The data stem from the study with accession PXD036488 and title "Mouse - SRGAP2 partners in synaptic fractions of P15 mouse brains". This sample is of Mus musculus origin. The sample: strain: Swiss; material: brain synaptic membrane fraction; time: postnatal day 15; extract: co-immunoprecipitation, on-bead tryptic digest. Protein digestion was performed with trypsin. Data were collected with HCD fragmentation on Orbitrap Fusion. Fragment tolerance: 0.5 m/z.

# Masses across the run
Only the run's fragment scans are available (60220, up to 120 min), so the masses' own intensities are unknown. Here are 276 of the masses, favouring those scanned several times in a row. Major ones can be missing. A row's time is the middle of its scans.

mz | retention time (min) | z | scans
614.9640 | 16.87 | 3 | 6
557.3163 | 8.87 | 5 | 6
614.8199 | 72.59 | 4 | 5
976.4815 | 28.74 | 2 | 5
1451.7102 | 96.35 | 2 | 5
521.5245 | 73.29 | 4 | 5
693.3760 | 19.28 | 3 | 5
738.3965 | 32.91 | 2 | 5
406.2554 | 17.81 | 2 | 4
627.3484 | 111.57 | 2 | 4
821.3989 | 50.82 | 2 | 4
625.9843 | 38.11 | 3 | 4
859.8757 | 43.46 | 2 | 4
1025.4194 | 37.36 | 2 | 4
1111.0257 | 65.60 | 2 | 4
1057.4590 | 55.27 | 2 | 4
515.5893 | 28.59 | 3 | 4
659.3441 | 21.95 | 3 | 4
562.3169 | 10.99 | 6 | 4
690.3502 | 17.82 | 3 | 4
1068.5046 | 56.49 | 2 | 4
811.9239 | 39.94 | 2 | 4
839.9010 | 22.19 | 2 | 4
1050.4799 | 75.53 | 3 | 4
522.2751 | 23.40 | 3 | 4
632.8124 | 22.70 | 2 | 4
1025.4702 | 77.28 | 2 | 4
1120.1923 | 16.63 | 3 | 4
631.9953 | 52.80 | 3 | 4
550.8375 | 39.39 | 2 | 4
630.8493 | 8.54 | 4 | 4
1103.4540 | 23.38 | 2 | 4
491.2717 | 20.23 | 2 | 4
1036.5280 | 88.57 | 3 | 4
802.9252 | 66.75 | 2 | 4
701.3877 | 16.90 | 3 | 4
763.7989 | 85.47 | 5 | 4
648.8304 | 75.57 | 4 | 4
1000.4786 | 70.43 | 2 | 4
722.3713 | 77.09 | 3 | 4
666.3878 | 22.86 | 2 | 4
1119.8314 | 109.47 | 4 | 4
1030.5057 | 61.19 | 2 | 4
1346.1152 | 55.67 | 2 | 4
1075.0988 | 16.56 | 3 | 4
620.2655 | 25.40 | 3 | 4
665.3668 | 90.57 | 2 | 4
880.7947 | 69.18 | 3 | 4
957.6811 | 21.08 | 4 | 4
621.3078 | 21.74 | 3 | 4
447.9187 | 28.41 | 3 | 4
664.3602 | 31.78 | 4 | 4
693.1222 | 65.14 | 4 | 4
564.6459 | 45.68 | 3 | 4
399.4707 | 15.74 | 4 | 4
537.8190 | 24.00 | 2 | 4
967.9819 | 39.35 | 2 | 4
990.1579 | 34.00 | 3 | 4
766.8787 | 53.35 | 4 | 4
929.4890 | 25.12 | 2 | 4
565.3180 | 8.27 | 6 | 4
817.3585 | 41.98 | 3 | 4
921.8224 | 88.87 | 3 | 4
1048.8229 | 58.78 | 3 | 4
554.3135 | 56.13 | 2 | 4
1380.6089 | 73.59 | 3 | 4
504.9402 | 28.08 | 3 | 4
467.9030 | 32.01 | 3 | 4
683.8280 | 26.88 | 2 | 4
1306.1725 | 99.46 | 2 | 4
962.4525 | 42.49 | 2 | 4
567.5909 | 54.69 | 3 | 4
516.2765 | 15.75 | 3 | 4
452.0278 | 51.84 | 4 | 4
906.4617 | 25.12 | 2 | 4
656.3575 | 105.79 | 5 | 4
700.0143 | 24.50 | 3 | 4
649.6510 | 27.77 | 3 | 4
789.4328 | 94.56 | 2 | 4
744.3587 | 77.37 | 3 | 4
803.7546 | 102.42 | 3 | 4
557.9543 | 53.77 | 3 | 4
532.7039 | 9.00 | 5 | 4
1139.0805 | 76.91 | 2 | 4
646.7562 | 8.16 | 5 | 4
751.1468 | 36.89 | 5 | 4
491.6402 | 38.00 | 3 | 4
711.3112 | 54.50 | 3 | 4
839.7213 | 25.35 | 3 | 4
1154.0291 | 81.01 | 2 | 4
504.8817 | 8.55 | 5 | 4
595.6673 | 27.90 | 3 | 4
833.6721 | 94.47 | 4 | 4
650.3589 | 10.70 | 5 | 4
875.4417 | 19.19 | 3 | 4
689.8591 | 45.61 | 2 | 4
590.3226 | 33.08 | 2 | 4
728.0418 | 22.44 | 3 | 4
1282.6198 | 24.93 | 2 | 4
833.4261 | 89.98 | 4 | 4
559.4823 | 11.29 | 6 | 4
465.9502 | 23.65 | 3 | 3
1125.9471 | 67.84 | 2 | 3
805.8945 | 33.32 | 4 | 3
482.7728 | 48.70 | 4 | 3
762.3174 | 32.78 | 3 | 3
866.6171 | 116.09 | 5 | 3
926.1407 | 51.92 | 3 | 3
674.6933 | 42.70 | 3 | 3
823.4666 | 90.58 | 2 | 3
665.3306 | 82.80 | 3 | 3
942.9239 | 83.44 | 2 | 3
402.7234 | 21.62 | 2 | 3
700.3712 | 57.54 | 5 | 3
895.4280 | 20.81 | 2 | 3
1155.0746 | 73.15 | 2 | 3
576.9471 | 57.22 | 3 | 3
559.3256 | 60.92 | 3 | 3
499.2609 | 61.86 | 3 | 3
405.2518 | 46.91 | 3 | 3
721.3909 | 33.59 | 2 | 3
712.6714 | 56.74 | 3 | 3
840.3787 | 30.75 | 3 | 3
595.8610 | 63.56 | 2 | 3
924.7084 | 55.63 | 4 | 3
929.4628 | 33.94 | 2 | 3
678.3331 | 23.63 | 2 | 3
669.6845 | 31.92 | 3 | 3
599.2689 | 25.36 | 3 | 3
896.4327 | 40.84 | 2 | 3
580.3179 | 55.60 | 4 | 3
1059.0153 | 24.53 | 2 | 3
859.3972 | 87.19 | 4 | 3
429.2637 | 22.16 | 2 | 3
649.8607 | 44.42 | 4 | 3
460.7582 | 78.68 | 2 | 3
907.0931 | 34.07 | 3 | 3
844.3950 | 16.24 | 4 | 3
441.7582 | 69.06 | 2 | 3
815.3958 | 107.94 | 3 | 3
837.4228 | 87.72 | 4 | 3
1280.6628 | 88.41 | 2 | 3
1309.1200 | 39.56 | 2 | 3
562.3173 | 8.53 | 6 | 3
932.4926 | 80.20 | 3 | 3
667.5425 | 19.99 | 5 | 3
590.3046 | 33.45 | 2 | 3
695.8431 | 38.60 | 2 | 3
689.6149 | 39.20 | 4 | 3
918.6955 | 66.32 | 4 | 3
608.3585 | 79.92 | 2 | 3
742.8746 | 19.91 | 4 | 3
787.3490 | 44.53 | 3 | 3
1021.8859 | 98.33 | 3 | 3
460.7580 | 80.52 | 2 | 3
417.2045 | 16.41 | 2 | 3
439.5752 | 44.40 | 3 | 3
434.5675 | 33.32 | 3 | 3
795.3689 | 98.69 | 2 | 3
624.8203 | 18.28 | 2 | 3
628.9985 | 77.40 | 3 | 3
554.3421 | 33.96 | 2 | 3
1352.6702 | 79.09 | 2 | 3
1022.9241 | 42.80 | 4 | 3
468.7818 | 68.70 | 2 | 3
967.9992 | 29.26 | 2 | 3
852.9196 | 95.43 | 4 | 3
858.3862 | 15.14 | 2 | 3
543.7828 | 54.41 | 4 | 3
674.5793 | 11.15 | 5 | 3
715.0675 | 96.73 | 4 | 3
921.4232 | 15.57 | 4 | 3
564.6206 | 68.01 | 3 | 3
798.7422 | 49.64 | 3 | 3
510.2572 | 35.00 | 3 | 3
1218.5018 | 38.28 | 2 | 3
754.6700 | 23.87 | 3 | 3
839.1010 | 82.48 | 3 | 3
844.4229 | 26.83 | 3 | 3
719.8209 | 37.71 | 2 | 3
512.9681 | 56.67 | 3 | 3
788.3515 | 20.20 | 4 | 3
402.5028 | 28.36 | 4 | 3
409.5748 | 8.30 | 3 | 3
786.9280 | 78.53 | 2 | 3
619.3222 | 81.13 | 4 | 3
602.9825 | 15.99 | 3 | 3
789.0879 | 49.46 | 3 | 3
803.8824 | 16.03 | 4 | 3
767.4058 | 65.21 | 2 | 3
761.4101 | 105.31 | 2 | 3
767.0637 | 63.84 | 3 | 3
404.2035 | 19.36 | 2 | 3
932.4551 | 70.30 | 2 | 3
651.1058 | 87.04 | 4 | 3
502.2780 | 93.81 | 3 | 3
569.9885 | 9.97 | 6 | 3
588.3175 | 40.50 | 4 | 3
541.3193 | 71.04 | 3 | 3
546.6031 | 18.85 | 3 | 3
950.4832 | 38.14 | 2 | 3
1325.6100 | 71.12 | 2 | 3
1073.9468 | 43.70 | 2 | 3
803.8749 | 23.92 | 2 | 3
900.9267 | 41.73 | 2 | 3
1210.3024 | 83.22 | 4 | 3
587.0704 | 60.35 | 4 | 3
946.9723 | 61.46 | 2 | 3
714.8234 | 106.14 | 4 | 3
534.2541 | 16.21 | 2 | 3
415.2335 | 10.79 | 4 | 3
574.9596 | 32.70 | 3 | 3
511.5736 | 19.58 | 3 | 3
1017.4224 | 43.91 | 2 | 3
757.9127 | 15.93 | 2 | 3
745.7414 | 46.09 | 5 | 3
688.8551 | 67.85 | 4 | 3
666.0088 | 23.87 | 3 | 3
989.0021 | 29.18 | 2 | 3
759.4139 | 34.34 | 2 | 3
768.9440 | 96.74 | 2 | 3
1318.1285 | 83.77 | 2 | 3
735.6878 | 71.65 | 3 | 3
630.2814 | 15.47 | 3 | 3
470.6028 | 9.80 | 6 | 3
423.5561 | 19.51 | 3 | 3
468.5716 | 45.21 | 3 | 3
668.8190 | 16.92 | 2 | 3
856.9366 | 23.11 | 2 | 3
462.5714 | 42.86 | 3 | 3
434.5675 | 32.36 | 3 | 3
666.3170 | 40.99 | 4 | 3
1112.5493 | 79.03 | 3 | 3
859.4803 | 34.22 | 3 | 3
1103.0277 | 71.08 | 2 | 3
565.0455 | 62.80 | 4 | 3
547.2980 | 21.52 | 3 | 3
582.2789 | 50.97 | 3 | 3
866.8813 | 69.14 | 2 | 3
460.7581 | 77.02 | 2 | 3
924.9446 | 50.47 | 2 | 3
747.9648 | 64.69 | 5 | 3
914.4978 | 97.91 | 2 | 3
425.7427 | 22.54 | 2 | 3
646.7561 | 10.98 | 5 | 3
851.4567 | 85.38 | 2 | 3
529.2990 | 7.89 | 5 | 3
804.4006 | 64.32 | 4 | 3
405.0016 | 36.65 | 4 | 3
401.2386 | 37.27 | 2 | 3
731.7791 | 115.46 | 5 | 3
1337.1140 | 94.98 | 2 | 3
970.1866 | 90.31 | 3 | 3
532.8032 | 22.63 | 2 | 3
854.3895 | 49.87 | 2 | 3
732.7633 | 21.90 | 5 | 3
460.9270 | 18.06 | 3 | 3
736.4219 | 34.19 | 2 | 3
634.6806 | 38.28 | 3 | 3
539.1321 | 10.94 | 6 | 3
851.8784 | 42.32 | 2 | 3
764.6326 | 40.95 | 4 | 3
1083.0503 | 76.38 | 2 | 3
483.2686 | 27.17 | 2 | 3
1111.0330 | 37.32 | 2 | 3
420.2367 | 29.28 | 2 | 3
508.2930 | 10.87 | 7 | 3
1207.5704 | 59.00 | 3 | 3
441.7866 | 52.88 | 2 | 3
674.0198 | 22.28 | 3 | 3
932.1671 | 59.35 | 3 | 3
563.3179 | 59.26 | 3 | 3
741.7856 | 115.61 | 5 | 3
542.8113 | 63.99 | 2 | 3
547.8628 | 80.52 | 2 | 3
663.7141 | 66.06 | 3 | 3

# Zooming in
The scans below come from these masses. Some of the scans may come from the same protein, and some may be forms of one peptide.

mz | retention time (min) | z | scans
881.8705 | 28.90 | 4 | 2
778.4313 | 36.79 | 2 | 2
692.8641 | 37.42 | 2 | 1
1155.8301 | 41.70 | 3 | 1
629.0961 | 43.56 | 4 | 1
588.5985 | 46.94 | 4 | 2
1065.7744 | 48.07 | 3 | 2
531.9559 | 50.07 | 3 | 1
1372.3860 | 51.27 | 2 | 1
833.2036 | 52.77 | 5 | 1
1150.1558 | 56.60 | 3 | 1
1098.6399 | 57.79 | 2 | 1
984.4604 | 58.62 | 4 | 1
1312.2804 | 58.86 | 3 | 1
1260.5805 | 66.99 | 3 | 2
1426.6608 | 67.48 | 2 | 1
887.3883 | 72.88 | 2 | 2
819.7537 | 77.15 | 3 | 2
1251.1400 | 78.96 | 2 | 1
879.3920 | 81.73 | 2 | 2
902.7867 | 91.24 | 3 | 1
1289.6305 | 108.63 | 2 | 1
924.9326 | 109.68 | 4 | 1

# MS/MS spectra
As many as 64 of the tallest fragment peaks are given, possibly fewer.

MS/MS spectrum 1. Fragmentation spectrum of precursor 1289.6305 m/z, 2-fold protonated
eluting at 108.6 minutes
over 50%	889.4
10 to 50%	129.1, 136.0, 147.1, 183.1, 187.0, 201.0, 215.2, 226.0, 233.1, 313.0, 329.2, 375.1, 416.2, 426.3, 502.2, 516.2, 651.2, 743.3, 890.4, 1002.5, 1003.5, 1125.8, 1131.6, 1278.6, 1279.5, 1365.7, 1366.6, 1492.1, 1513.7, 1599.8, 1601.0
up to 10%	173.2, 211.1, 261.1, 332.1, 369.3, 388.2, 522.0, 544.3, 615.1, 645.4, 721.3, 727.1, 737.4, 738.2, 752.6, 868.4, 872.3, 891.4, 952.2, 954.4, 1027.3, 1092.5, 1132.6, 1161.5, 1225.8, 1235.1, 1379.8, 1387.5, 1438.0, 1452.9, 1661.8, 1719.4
Best match: TLNPYFNESFSFEIPFEQIQK, very strong, 99%
Annotation:
- 889.4: y7+
- 890.4: y7+ isotope
- 1365.7: y11+
- 1002.5: y8+
- 187.0: a2+
- 136.0: Y immonium
- 1125.8: y18++
- 1131.6: y9+
- 329.2: b3+
- 1366.6: y11+ isotope
- 215.2: b2+
- 516.2: y4+
- 1278.6: y10+
- 1003.5: y8+ isotope
- 426.3: b4+
- 1601.0: y13+ isotope
- 129.1: y1-H2O+
- 1599.8: y13+
- 147.1: y1+
- 1661.8: a14+
- 1132.6: y9+ isotope
- 645.4: y5+
- 872.3: y7-NH3+
- 388.2: y3+

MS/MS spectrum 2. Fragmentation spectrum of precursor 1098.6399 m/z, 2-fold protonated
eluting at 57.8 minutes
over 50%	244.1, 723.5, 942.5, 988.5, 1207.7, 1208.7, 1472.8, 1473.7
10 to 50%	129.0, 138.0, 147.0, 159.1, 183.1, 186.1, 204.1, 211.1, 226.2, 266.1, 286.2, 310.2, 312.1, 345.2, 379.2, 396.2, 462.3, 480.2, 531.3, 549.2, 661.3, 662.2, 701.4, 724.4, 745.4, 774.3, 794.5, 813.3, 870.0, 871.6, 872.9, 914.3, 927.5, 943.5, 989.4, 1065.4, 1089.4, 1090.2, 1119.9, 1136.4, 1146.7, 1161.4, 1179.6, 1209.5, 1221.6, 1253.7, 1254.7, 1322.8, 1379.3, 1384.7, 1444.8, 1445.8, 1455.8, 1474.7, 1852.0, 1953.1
Best match: RAPAPPAPLAPPAPPAPPALTPK picked at isotope +1, very strong, 99%
Annotation:
- 1207.7: b13+
- 1473.7: b16+ isotope
- 723.5: y7+
- 1472.8: b16+
- 1208.7: b13+ isotope
- 244.1: y2+
- 988.5: y10+
- 942.5: b10+
- 211.1: b2-NH3+
- 1089.4: parent-H2O++
- 129.0: a1+
- 943.5: b10+ isotope
- 724.4: y7+ isotope
- 989.4: y10+ isotope
- 661.3: b7+
- 345.2: y3+
- 1384.7: b15-NH3+
- 226.2: y2-H2O+
- 147.0: y1+
- 396.2: b4+
- 1253.7: y13+
- 379.2: b4-NH3+
- 1254.7: y13+ isotope
- 871.6: b9+
- 794.5: y8+
- 1444.8: a16+
- 701.4: b15++
- 1455.8: b16-NH3+

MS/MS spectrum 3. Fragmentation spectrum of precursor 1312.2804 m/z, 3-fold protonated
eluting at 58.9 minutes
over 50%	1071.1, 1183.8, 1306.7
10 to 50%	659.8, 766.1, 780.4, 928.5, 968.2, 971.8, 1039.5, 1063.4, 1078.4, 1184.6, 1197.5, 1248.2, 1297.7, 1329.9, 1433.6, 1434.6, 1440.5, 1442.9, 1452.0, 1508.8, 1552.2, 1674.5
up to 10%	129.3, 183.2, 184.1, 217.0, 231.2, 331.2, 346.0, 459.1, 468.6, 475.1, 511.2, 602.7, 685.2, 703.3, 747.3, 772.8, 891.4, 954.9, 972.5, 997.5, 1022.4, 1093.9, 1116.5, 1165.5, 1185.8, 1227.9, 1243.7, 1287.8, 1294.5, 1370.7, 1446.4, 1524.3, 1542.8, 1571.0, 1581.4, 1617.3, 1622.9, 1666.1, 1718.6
Best match: SEEELDESNPFYEPKPTSPNNLVNTVQEGETERR, very strong, 99%
Annotation:
- 1183.8: y21++
- 1071.1: y19++
- 1452.0: y25++
- 1248.2: y22++
- 928.5: y16++
- 1078.4: y28+++
- 1197.5: y31+++
- 1440.5: b12+
- 1329.9: y23++
- 1508.8: y26++
- 659.8: y11++
- 971.8: y17++
- 1442.9: y25-H2O++
- 1674.5: y29++
- 766.1: y13++
- 1552.2: y27++
- 968.2: y25+++
- 475.1: b4+
- 1022.4: y18++
- 1116.5: y29+++
- 703.3: b6+
- 602.7: y10++
- 346.0: b3+
- 331.2: y2+
- 217.0: b2+
- 747.3: y6+
- 685.2: b6-H2O+
- 891.4: a8+

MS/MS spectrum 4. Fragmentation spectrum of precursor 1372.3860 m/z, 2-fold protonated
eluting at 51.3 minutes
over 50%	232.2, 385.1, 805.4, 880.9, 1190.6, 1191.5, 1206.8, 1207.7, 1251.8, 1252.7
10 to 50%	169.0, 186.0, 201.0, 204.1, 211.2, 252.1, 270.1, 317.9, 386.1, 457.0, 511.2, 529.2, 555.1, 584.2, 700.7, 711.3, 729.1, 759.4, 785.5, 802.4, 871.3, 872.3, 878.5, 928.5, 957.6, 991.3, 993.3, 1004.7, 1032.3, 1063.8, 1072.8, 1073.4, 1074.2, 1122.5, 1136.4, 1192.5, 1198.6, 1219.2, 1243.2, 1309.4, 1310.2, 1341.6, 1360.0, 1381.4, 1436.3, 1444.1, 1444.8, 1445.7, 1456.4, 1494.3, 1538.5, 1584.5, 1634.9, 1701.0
Best match: unidentified

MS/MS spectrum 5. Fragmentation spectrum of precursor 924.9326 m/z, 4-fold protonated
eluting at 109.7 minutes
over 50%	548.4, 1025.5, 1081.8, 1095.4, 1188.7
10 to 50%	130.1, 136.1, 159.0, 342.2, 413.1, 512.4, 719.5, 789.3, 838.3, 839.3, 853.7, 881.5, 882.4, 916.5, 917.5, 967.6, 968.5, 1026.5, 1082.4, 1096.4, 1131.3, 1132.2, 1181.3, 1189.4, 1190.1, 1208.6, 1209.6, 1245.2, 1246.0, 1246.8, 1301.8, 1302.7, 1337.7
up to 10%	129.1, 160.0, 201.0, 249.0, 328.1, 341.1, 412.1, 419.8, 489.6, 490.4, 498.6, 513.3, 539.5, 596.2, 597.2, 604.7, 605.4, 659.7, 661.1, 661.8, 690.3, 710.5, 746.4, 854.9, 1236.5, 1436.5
Best match: HTEIDNQWAILDVLDTAGQEEFSAMREQYMR, very strong, 99%
Annotation:
- 1081.8: y18++
- 1188.7: y20++
- 548.4: b9++
- 1095.4: b9+
- 967.6: y16++
- 159.0: W immonium
- 881.5: y14++
- 1131.3: y19++ or b29+++
- 838.3: b7+
- 1245.2: y21++
- 1096.4: b9+ isotope
- 1190.1: b21++
- 1301.8: y22++
- 839.3: b7+ isotope
- 1208.6: b10+
- 136.1: Y immonium
- 661.8: b11++
- 597.2: y4+
- 604.7: b10++
- 419.8: b7++
- 596.2: b5+
- 659.7: y10++
- 1436.5: b12+

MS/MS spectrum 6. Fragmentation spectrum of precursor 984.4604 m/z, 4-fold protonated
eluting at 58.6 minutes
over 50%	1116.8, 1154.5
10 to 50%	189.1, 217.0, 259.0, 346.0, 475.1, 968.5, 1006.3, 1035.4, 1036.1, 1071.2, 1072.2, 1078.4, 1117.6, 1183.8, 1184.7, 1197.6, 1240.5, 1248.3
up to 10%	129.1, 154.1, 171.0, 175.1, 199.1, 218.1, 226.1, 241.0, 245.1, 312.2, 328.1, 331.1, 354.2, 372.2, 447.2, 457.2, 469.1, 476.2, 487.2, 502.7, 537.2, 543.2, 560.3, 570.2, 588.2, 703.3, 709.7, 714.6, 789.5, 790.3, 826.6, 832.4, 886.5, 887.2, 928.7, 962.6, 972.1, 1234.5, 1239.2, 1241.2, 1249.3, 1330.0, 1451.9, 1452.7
Same neutral mass as scan 3, at another charge and at about the same time. Recurring here: scan 3's y19++, y21++, y22++, y25++, y25+++, y28+++, y29+++ and y31+++.
Best match: SEEELDESNPFYEPKPTSPNNLVNTVQEGETERR, very strong, 99%
Annotation:
- 1116.8: y29+++
- 1154.5: y30+++
- 968.5: y25+++
- 1183.8: y21++
- 1035.4: y27+++
- 1078.4: y28+++
- 1197.6: y31+++
- 217.0: b2+
- 1071.2: y19++
- 1240.5: y32+++
- 475.1: b4+
- 346.0: b3+
- 189.1: a2+
- 1006.3: y26+++
- 1248.3: y22++
- 1451.9: y25++
- 789.5: y21+++
- 928.7: y16++
- 457.2: b4-H2O+
- 560.3: a5+
- 714.6: y19+++
- 588.2: b5+
- 331.1: y2+
- 476.2: b4+ isotope
- 972.1: y17++
- 328.1: b3-H2O+
- 703.3: b6+
- 447.2: a4+
- 1239.2: y22-H2O++
- 199.1: b2-H2O+
- 502.7: y8++
- 570.2: b5-H2O+
- 175.1: y1+

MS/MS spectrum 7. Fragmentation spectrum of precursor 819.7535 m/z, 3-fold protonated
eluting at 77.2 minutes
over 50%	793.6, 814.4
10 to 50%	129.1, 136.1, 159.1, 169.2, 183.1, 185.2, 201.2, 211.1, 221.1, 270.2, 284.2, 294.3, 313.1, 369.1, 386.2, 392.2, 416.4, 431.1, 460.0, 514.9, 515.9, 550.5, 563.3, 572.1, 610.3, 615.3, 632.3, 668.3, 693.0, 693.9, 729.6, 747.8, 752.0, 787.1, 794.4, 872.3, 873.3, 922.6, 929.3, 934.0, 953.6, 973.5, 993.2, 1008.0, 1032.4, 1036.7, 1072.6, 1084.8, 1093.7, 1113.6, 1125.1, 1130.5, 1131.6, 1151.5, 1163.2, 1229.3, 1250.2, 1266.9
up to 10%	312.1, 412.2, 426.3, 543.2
Best match: RAGELTEDEVERVITIMQ[Deamidated]NPR, strong, 95%
Annotation:
- 793.6: y13++
- 1036.7: b18++
- 211.1: b2-NH3+
- 514.9: y4+
- 1072.6: y9+
- 872.3: b8+
- 129.1: a1+
- 1093.7: b19++
- 973.5: y8+
- 386.2: y3+
- 369.1: y3-NH3+
- 1151.5: y20++
- 615.3: b11++ or y10++
- 610.3: b6-H2O+

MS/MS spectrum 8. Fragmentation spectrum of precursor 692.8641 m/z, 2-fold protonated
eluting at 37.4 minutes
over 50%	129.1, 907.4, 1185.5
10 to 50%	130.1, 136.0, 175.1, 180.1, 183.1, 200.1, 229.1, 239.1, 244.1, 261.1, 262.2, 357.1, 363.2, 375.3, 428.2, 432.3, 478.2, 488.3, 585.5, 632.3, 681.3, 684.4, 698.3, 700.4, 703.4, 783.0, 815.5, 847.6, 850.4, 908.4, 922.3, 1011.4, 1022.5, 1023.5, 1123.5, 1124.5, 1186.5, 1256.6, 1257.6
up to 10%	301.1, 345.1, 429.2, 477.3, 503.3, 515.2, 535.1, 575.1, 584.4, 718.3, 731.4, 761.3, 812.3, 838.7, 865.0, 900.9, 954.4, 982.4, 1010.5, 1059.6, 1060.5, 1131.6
Best match: KAYDGFASIGISR, very strong, 99%
Annotation:
- 907.4: y9+
- 1185.5: y11+
- 1256.6: y12+
- 1022.5: y10+
- 1257.6: y12+ isotope
- 1186.5: y11+ isotope
- 908.4: y9+ isotope
- 632.3: y6+
- 175.1: y1+
- 703.4: y7+
- 1123.5: b11+
- 478.2: b4+
- 244.1: y2-H2O+
- 432.3: y4+
- 136.0: Y immonium
- 200.1: b2+
- 850.4: y8+
- 183.1: b2-NH3+
- 363.2: b3+
- 1124.5: b11+ isotope
- 1023.5: y10+ isotope
- 375.3: y3+
- 477.3: b9++
- 982.4: a10+
- 345.1: b3-H2O+
- 1010.5: b10+
- 812.3: a8+
- 535.1: b5+

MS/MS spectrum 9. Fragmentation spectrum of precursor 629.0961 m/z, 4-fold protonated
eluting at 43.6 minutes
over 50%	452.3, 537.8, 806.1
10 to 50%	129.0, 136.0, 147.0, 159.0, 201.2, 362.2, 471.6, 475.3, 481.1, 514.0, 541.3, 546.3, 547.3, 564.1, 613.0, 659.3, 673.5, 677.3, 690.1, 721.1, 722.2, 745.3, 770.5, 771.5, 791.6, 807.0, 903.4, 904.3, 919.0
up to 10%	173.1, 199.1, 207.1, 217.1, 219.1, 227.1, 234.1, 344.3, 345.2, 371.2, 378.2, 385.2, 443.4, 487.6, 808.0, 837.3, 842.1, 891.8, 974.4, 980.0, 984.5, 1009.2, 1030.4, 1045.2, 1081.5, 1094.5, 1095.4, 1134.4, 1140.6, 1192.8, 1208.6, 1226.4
Best match: VARPFRRPLFAEVAPELDASGSK, very strong, 99%
Annotation:
- 806.1: b14++ or y8+
- 452.3: y9++
- 903.4: y9+
- 481.1: b12+++
- 514.0: b13+++
- 770.5: b13++
- 721.1: b12++
- 546.3: y6-H2O+
- 613.0: b16+++
- 659.3: y7-H2O+
- 677.3: y7+
- 564.1: y6+
- 904.3: y9+ isotope
- 129.0: y1-H2O+
- 919.0: b16++
- 147.0: y1+
- 487.6: y10++
- 234.1: y2+
- 974.4: y10+
- 378.2: y4+
- 1094.5: y20++
- 217.1: y2-NH3+
- 1140.6: b21++

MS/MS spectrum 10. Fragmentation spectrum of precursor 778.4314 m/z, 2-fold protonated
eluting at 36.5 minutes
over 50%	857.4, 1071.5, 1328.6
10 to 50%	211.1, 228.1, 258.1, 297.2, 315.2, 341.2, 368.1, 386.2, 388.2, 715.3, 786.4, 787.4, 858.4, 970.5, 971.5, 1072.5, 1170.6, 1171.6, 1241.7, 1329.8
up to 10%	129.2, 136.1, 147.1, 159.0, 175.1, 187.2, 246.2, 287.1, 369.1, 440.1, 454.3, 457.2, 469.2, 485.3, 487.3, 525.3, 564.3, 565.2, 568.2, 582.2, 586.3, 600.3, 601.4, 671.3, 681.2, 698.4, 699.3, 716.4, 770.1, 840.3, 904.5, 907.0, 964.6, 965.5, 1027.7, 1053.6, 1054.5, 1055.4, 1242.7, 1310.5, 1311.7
Best match: DVRTNLSWVLQPK, strong, 90%
Annotation:
- 1071.5: b9+
- 857.4: y7+
- 786.4: b7+
- 970.5: y8+
- 1072.5: b9+ isotope
- 858.4: y7+ isotope
- 386.2: y6++
- 971.5: y8+ isotope
- 787.4: b7+ isotope
- 485.3: y4+
- 129.2: y1-H2O+
- 454.3: b4-H2O+
- 681.2: b6-H2O+
- 1054.5: b9-NH3+
- 586.3: b5+
- 568.2: b5-H2O+
- 840.3: y7-NH3+
- 147.1: y1+
- 699.3: b6+
- 159.0: W immonium
- 187.2: a2+
- 1055.4: b9-NH3+ isotope
- 1053.6: b9-H2O+

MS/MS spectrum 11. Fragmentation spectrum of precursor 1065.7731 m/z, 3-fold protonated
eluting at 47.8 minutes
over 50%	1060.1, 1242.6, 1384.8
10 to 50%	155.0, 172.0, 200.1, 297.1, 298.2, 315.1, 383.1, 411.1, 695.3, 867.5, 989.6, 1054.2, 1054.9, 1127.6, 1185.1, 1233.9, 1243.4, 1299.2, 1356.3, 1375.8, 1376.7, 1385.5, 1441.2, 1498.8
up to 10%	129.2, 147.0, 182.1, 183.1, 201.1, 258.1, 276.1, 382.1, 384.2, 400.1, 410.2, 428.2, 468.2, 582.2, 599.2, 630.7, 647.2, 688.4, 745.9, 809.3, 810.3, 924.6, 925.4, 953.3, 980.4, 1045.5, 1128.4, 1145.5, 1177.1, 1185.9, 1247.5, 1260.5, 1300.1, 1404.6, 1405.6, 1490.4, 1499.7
Best match: QADIGNLDDFEEDNEDDDENRVNQEEK, very strong, 99%
Annotation:
- 1060.1: parent-H2O+++
- 1384.8: y23++
- 1242.6: y20++
- 1054.2: y17++
- 1127.6: y18++
- 1185.1: y19++
- 315.1: b3+
- 1299.2: y21++
- 1498.8: y25++
- 1375.8: y11+ or y23-H2O++
- 867.5: y14++
- 200.1: b2+
- 1356.3: y22++
- 1441.2: y24++
- 172.0: a2+
- 989.6: y16++
- 1233.9: y20-NH3++ or y20-H2O++
- 298.2: b3-NH3+
- 411.1: b4-NH3+
- 297.1: b3-H2O+
- 695.3: b7-NH3+
- 400.1: a4+
- 1490.4: y12+ or y25-NH3++
- 468.2: b5-NH3+
- 980.4: y16-H2O++
- 183.1: b2-NH3+
- 129.2: y1-H2O+
- 276.1: y2+
- 1145.5: y9+
- 410.2: b4-H2O+
- 647.2: y5+
- 688.4: y11++
- 582.2: b6-NH3+
- 428.2: b4+
- 1260.5: y10+
- 258.1: y2-H2O+
- 630.7: y10++
- 147.0: y1+
- 599.2: b6+
- 809.3: b8-H2O+
- 182.1: b2-H2O+

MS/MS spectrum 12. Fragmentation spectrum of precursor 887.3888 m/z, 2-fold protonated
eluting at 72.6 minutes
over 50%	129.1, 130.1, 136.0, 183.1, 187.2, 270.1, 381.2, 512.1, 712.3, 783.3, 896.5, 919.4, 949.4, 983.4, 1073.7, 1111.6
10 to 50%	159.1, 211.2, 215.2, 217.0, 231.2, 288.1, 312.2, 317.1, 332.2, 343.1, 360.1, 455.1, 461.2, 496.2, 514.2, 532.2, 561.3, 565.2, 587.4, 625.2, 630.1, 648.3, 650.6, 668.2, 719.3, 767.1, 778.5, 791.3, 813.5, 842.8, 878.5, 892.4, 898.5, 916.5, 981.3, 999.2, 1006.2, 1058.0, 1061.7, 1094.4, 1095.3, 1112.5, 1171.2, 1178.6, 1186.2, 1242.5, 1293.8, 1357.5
Best match: ATDEDMQSLASLMSM[Oxidation]K, strong, 95%
Annotation:
- 712.3: y6+
- 983.4: y9+
- 381.2: y3+
- 783.3: y7+
- 270.1: b3-H2O+
- 129.1: y1-H2O+
- 896.5: y8+
- 1111.6: y10+
- 512.1: y4+
- 532.2: b5+
- 288.1: b3+
- 1112.5: y10+ isotope
- 1242.5: y11+
- 514.2: b5-H2O+
- 878.5: parent-H2O++
- 625.2: y5+
- 791.3: b7+
- 1357.5: y12+

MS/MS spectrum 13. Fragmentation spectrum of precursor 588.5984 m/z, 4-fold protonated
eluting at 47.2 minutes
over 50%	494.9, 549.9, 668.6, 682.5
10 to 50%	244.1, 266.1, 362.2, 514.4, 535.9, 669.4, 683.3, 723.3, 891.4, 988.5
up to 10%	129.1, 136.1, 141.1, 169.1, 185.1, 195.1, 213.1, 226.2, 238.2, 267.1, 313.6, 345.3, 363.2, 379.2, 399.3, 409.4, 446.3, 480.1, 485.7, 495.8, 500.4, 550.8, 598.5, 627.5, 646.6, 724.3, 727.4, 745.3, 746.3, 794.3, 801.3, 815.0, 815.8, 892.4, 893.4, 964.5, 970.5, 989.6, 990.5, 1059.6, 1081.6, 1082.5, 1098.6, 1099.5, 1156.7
Best match: RRAPAPPAPLAPPAPPAPPALTPK, very strong, 99%
Annotation:
- 682.5: b14++
- 549.9: b11++
- 494.9: y10++
- 891.4: y9+
- 723.3: y7+
- 362.2: y7++
- 514.4: b10++
- 988.5: y10+
- 244.1: y2+
- 892.4: y9+ isotope
- 627.5: y13++
- 446.3: y9++
- 724.3: y7+ isotope
- 989.6: y10+ isotope
- 409.4: b8++
- 598.5: b12++
- 1098.6: b11+
- 746.3: b7+
- 815.0: b17++
- 1081.6: b11-NH3+
- 1099.5: b11+ isotope

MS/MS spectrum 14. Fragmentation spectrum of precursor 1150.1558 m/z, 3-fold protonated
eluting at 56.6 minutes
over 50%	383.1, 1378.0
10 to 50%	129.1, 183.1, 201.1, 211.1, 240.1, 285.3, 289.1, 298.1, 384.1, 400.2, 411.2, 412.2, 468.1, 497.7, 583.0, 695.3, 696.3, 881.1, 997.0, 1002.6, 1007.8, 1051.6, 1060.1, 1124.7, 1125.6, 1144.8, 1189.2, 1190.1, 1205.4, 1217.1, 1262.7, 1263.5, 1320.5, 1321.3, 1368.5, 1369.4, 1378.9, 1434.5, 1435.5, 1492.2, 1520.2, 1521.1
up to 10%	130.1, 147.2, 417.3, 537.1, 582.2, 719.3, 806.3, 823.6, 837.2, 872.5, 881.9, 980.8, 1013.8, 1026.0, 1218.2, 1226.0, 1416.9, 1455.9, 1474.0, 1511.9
Best match: [Gln->pyro-Glu]-QADIGNLDDFEEDNEDDDENRVNQEEKAAK, very strong, 99%
Annotation:
- 1378.0: y23++
- 383.1: a4+
- 411.2: b4+
- 695.3: b7+
- 1189.2: y20++
- 1060.1: y18++
- 468.1: b5+
- 1124.7: y19++
- 1434.5: y24++
- 1002.6: y17++
- 1217.1: b21++
- 1262.7: y21++
- 1320.5: y22++
- 201.1: y2-NH3+
- 400.2: y4-NH3+
- 129.1: y1-H2O+
- 881.1: y15++
- 183.1: b2+
- 696.3: b7+ isotope
- 289.1: y3+
- 298.1: b3+
- 412.2: b4+ isotope
- 1013.8: y26+++
- 417.3: y4+
- 823.6: y14++
- 582.2: b6+
- 147.2: y1+

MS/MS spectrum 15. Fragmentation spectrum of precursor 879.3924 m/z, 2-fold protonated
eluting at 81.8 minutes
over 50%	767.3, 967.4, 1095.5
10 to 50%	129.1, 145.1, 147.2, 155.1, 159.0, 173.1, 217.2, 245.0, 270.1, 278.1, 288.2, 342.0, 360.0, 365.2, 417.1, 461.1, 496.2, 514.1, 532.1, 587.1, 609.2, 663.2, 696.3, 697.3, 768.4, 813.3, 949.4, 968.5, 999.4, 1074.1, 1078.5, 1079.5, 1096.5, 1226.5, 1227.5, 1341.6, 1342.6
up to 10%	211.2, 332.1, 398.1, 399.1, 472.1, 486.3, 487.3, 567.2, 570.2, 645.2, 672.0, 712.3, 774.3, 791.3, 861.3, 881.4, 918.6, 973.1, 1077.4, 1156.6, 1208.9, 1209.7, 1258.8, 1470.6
Relative to scan 12, the neutral mass is about 15.99 Da lighter. The peaks in common include that scan's b3+, b5+ and b7+. Moved by the same mass: that scan's y3+ to 365.2, y4+ to 496.2, y5+ to 609.2, y6+ to 696.3, y7+ to 767.3.
Best match: ATDEDMQSLASLMSMK, very strong, 99%
Annotation:
- 967.4: y9+
- 767.3: y7+
- 1095.5: y10+
- 696.3: y6+
- 365.2: y3+
- 968.5: y9+ isotope
- 1226.5: y11+
- 270.1: b3-H2O+
- 532.1: b5+
- 496.2: y4+
- 1341.6: y12+
- 1096.5: y10+ isotope
- 1078.5: y10-NH3+
- 288.2: b3+
- 173.1: b2+
- 1342.6: y12+ isotope
- 1227.5: y11+ isotope
- 514.1: b5-H2O+
- 155.1: b2-H2O+
- 417.1: b4+
- 768.4: y7+ isotope
- 663.2: b6+
- 145.1: a2+
- 147.2: y1+
- 129.1: y1-H2O+
- 278.1: y2+
- 609.2: y5+
- 1079.5: y10-NH3+ isotope
- 697.3: y6+ isotope
- 949.4: y9-H2O+
- 645.2: b6-H2O+
- 791.3: b7+
- 1077.4: y10-H2O+
- 861.3: b8-NH3+
- 774.3: b7-NH3+
- 399.1: b4-H2O+
- 1470.6: y13+

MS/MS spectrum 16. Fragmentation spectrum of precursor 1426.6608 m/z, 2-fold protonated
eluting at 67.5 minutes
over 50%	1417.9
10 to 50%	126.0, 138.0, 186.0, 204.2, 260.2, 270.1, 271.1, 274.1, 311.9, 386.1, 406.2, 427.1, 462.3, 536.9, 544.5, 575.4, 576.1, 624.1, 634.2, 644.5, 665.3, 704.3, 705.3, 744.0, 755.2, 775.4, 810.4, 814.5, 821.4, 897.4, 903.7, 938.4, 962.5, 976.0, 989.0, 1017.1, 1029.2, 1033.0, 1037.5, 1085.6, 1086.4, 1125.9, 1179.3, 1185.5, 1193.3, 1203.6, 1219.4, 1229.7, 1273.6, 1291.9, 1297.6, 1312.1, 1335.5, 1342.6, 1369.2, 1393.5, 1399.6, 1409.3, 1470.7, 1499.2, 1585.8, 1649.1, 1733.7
Best match: VGNYETDTNSSVDQEKFYAELSDLK, very strong, 99%
Annotation:
- 1417.9: parent-H2O++
- 260.2: y2+
- 462.3: y4+
- 775.4: y7+
- 271.1: b3+
- 1470.7: y12+
- 575.4: y5+
- 1037.5: y18++
- 1085.6: y9+
- 406.2: a4+
- 704.3: y6+
- 1342.6: y11+
- 1585.8: y13+
- 938.4: y8+

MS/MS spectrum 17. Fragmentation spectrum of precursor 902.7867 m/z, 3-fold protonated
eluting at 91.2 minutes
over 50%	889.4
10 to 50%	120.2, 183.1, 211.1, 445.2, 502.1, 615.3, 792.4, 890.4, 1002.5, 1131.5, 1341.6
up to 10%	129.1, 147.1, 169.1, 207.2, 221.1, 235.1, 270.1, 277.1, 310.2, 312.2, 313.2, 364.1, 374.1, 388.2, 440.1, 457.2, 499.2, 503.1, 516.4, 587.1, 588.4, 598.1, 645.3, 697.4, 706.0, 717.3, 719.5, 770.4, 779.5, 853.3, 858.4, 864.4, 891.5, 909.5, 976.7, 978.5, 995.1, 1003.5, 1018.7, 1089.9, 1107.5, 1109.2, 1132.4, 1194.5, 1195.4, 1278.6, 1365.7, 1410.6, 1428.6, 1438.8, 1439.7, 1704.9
Relative to scan 1, the neutral mass is about 128.09 Da heavier. Recurring here: that scan's y3+, y4+, y5+, y7+, y8+, y9+, y10+ and y11+. Moved by the same mass: scan 1's b3+ to 457.2 (b4+ here).
Best match: KTLNPYFNESFSFEIPFEQIQK, very strong, 99%
Annotation:
- 889.4: y7+
- 890.4: y7+ isotope
- 445.2: y7++
- 502.1: y8++
- 1002.5: y8+
- 1131.5: y9+
- 792.4: y6+
- 1341.6: b11+
- 440.1: b4-NH3+
- 129.1: y1-H2O+
- 1428.6: b12+
- 1003.5: y8+ isotope
- 864.4: b7+
- 1107.5: b9+
- 1194.5: b10+
- 717.3: b6+
- 853.3: b14++
- 1278.6: y10+
- 516.4: y4+
- 457.2: b4+
- 645.3: y5+
- 706.0: b12-H2O++
- 909.5: b15++
- 388.2: y3+
- 147.1: y1+
- 1704.9: b14+
- 779.5: b13-H2O++
- 1365.7: y11+
- 1195.4: b10+ isotope
- 1132.4: y9+ isotope
- 499.2: y4-NH3+
- 978.5: b8+
- 1410.6: b12-H2O+

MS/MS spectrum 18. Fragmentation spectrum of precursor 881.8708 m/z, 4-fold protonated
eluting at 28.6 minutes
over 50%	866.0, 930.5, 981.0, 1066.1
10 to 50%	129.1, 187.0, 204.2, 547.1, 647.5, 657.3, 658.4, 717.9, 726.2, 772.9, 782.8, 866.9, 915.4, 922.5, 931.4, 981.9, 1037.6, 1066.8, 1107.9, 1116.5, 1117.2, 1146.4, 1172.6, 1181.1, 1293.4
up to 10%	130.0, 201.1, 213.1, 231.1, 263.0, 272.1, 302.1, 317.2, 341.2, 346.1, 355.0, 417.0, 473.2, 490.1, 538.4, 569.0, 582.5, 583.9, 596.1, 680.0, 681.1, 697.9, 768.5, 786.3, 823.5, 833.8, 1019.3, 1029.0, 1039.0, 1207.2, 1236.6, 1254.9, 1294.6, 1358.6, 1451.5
Best match: DM[Oxidation]KGGQDDDDAETGLTEGEGEGEEEKEPENLGK, very strong, 99%
Annotation:
- 981.0: y18++
- 866.0: y16++
- 1066.1: y20++
- 930.5: y17++
- 1116.5: y21++
- 772.9: y14++
- 657.3: y6+
- 1037.6: y19++
- 547.1: b10++
- 1181.1: y22++
- 204.2: y2+
- 1293.4: b12+
- 129.1: y1-H2O+
- 1172.6: y10+
- 658.4: y6+ isotope
- 726.2: b14++
- 782.8: b15++
- 1146.4: b11-H2O+
- 647.5: b12++
- 187.0: y2-NH3+ or b3-H2O++
- 786.3: y7+
- 768.5: y7-H2O+
- 833.8: b16++
- 697.9: b13++
- 680.0: y12++
- 1019.3: b20++
- 263.0: b2+
- 1358.6: y12+
- 1451.5: b14+

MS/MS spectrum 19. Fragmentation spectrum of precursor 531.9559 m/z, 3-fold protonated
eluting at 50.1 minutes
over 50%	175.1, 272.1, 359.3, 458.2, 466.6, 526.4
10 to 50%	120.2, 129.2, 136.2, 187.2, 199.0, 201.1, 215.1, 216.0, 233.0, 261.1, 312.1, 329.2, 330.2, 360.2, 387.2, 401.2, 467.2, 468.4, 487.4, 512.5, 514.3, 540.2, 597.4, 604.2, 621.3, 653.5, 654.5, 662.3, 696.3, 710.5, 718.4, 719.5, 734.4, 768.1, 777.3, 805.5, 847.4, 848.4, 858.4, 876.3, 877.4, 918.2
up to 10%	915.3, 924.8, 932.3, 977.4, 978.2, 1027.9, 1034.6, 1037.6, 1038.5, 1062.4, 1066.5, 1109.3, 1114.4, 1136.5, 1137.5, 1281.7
Best match: REDRFLDFQVLR, very strong, 99%
Annotation:
- 175.1: y1+
- 466.6: b7++
- 129.2: a1+
- 662.3: y5+
- 710.5: b11++ or y11-H2O++
- 120.2: F immonium
- 401.2: b3+
- 777.3: y6+
- 604.2: b9++
- 201.1: b3++
- 387.2: y3+
- 540.2: b8++ or b4-NH3+
- 597.4: y9++
- 915.3: b7-NH3+
- 932.3: b7+
- 1037.6: y8+
- 1062.4: b8-NH3+

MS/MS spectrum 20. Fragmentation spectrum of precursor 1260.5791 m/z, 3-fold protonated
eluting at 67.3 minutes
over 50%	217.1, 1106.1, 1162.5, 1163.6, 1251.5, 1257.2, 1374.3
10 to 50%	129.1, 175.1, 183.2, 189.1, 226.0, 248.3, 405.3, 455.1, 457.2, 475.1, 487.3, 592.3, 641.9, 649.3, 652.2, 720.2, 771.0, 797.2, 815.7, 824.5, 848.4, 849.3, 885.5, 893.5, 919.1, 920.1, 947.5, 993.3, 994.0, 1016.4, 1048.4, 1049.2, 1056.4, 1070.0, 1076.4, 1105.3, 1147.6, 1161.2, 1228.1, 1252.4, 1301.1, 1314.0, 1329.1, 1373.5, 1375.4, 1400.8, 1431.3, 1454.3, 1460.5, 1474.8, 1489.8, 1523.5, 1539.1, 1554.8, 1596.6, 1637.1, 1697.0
Best match: SEEELDESNPFYEPKPTSPNNLVN[Deamidated]TVQEGETER, weak, 50%; SEEELDESNPFYEPKPTSPNNLVNTVQEGETER picked at isotope +1, very weak, 20%; SEEELDESN[Deamidated]PFYEPKPTSPNNLVNTVQEGETER, very weak, 10%; SEEELDESNPFYEPKPTSPNN[Deamidated]LVNTVQEGETER, very weak, 10%
Annotation, assuming the first:
- 1374.3: y24++
- 1106.1: y20++
- 217.1: b2+
- 848.4: y7+
- 475.1: b4+
- 1048.4: y9+
- 1431.3: y25++
- 993.3: y18++
- 947.5: y8+
- 1489.8: y13+
- 1474.8: y26++
- 457.2: b4-H2O+
- 1539.1: y27++
- 175.1: y1+
- 189.1: a2+
- 1596.6: y28++
- 885.5: y16-H2O++
- 720.2: y6+
- 405.3: y3+

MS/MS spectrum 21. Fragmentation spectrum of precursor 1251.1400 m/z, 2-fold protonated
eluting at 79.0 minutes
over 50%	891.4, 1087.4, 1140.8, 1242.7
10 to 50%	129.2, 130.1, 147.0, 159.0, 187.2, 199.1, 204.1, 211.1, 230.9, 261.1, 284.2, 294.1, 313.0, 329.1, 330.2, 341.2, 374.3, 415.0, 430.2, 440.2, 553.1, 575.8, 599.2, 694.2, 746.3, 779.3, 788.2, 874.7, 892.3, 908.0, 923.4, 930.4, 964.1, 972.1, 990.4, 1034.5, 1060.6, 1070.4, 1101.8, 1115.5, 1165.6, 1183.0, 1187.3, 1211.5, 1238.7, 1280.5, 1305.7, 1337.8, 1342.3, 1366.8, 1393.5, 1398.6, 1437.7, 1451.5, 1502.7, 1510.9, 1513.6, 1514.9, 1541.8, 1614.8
Best match: TLNPAFNETFTFKVPYQELGGK, strong, 90%
Annotation:
- 891.4: y8+
- 1087.4: y19++
- 892.3: y8+ isotope
- 129.2: y1-H2O+
- 990.4: y9+
- 261.1: y3+
- 1366.8: y12+
- 374.3: y4+
- 187.2: a2+ or y2-NH3+
- 329.1: b3+
- 1614.8: y14+
- 204.1: y2+
- 147.0: y1+

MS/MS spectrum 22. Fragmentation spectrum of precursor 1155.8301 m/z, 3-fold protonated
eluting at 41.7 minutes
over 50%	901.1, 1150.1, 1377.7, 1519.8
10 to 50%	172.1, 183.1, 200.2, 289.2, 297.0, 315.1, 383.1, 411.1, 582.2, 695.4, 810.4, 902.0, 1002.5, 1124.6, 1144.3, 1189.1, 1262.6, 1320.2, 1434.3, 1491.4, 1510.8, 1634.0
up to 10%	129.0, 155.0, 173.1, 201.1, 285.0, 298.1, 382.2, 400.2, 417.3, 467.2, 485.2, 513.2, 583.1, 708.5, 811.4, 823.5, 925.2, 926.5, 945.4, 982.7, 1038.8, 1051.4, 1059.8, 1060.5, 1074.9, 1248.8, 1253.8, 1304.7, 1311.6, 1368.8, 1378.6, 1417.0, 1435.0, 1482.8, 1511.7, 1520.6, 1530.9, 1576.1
Against scan 14, this peptide measures about 17.02 Da heavier. The peaks in common include that scan's y14++, y17++, y19++, y20++, y21++, y22++, y23++ and y24++. Shifted by that mass: that scan's b3+ to 315.1, b5+ to 485.2.
Best match: QADIGNLDDFEEDNEDDDENRVNQEEKAAK, very strong, 99%
Annotation:
- 1150.1: parent-H2O+++
- 1519.8: y26++
- 1377.7: y23++
- 315.1: b3+
- 1189.1: y20++
- 1320.2: y22++
- 1434.3: y24++
- 1262.6: y21++
- 1002.5: y17++
- 1124.6: y19++
- 200.2: b2+ or y2-H2O+
- 695.4: b7-NH3+
- 1634.0: y28++
- 411.1: b4-NH3+
- 297.0: b3-H2O+
- 172.1: a2+
- 1510.8: y26-H2O++
- 1491.4: y25++
- 289.2: y3+
- 183.1: b2-NH3+
- 810.4: b8-NH3+
- 1576.1: y27++
- 1368.8: y23-H2O++
- 708.5: y12++
- 417.3: y4+
- 467.2: b5-H2O+
- 485.2: b5+
- 945.4: y16++
- 1530.9: y13+
- 129.0: y1-H2O+
- 811.4: b8-NH3+ isotope
- 823.5: y14++

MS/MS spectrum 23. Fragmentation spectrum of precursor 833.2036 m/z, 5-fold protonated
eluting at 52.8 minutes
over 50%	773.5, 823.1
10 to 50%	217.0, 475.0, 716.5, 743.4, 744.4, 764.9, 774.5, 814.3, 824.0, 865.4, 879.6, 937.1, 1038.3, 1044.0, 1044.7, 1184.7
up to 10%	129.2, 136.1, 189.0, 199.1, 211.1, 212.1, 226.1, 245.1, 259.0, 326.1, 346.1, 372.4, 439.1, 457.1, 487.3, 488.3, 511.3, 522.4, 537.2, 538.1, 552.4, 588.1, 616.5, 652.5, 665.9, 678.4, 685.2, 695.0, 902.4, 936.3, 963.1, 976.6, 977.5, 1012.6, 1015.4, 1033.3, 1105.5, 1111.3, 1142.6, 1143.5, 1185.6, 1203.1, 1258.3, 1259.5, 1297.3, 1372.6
Compared with scan 3, the neutral mass is about 227.16 Da heavier. The peaks in common include that scan's b2+, b3+ and b4+. Shifted by that mass, divided by the ion's charge: that scan's y10++ to 716.5 (y12++ here), y11++ to 773.5 (y13++ here), y13++ to 879.6 (y15++ here), y19++ to 1184.7 (y21++ here), y21++ to 1297.3 (y23++ here).
Best match: SEEELDESNPFYEPKPTSPNNLVNTVQEGETERRVK, very strong, 99%
Annotation:
- 773.5: y13++
- 823.1: y14++
- 217.0: b2+
- 1044.0: y27+++
- 716.5: y12++
- 865.4: y23+++
- 814.3: b7-H2O+
- 879.6: y15++
- 475.0: b4+
- 1184.7: y21++
- 189.0: a2+
- 346.1: b3+
- 665.9: y11++
- 1033.3: b9+
- 616.5: y10++
- 1297.3: y23++
- 588.1: b5+
- 136.1: Y immonium
- 1015.4: b9-H2O+
- 685.2: b6-H2O+
- 552.4: y9++
- 457.1: b4-H2O+
- 1203.1: b21++
- 199.1: b2-H2O+

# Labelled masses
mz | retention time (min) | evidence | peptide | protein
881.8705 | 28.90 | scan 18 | DM[Oxidation]KGGQDDDDAETGLTEGEGEGEEEKEPENLGK | Syt2
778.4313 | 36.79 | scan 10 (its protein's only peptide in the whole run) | DVRTNLSWVLQPK | Muc4 (rests on one peptide)
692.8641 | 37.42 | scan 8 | KAYDGFASIGISR | Ehbp1
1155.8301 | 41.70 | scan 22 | QADIGNLDDFEEDNEDDDENRVNQEEKAAK | Ehbp1
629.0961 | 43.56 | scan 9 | VARPFRRPLFAEVAPELDASGSK | Magee1
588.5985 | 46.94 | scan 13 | RRAPAPPAPLAPPAPPAPPALTPK | Ehbp1
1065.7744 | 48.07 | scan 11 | QADIGNLDDFEEDNEDDDENRVNQEEK | Ehbp1
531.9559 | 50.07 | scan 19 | REDRFLDFQVLR | Magee1
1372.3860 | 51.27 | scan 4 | no label | -
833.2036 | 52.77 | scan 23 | SEEELDESNPFYEPKPTSPNNLVNTVQEGETERRVK | Ehbp1
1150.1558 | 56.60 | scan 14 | [Gln->pyro-Glu]-QADIGNLDDFEEDNEDDDENRVNQEEKAAK | Ehbp1
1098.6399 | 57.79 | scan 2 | RAPAPPAPLAPPAPPAPPALTPK picked at isotope +1 | Ehbp1
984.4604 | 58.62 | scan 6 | SEEELDESNPFYEPKPTSPNNLVNTVQEGETERR | Ehbp1
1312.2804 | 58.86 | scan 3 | SEEELDESNPFYEPKPTSPNNLVNTVQEGETERR | Ehbp1
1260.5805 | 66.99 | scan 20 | SEEELDESNPFYEPKPTSPNNLVN[Deamidated]TVQEGETER (modification uncertain) | Ehbp1
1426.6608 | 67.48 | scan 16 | VGNYETDTNSSVDQEKFYAELSDLK | Ehbp1
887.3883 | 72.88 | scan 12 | ATDEDMQSLASLMSM[Oxidation]K | Ehbp1
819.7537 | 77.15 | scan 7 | RAGELTEDEVERVITIMQ[Deamidated]NPR | Rps18
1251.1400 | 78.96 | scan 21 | TLNPAFNETFTFKVPYQELGGK | a variant or close relative of Syt2
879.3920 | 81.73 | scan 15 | ATDEDMQSLASLMSMK | Ehbp1
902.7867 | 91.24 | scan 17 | KTLNPYFNESFSFEIPFEQIQK | Syt2
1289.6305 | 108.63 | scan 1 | TLNPYFNESFSFEIPFEQIQK | Syt2
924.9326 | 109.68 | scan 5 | HTEIDNQWAILDVLDTAGQEEFSAMREQYMR | Mras

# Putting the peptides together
- Scans 1, 17, 18 and 21: 4 peptides of Synaptotagmin-2 (Syt2, P46097) or of its close relatives.
- Scans 2, 3, 6, 8, 11, 12, 13, 14, 15, 16, 20, 22 and 23: 10 peptides of EH domain-binding protein 1 (Ehbp1, Q69ZW3). These scans cover residues 164-209, 361-420, 516-528 and 578-602 of its 1231 residues.
- Scans 9 and 19: 2 peptides of Melanoma-associated antigen E1 (Magee1, Q6PCZ4). These scans cover residues 420-431 and 673-695 of its 918 residues.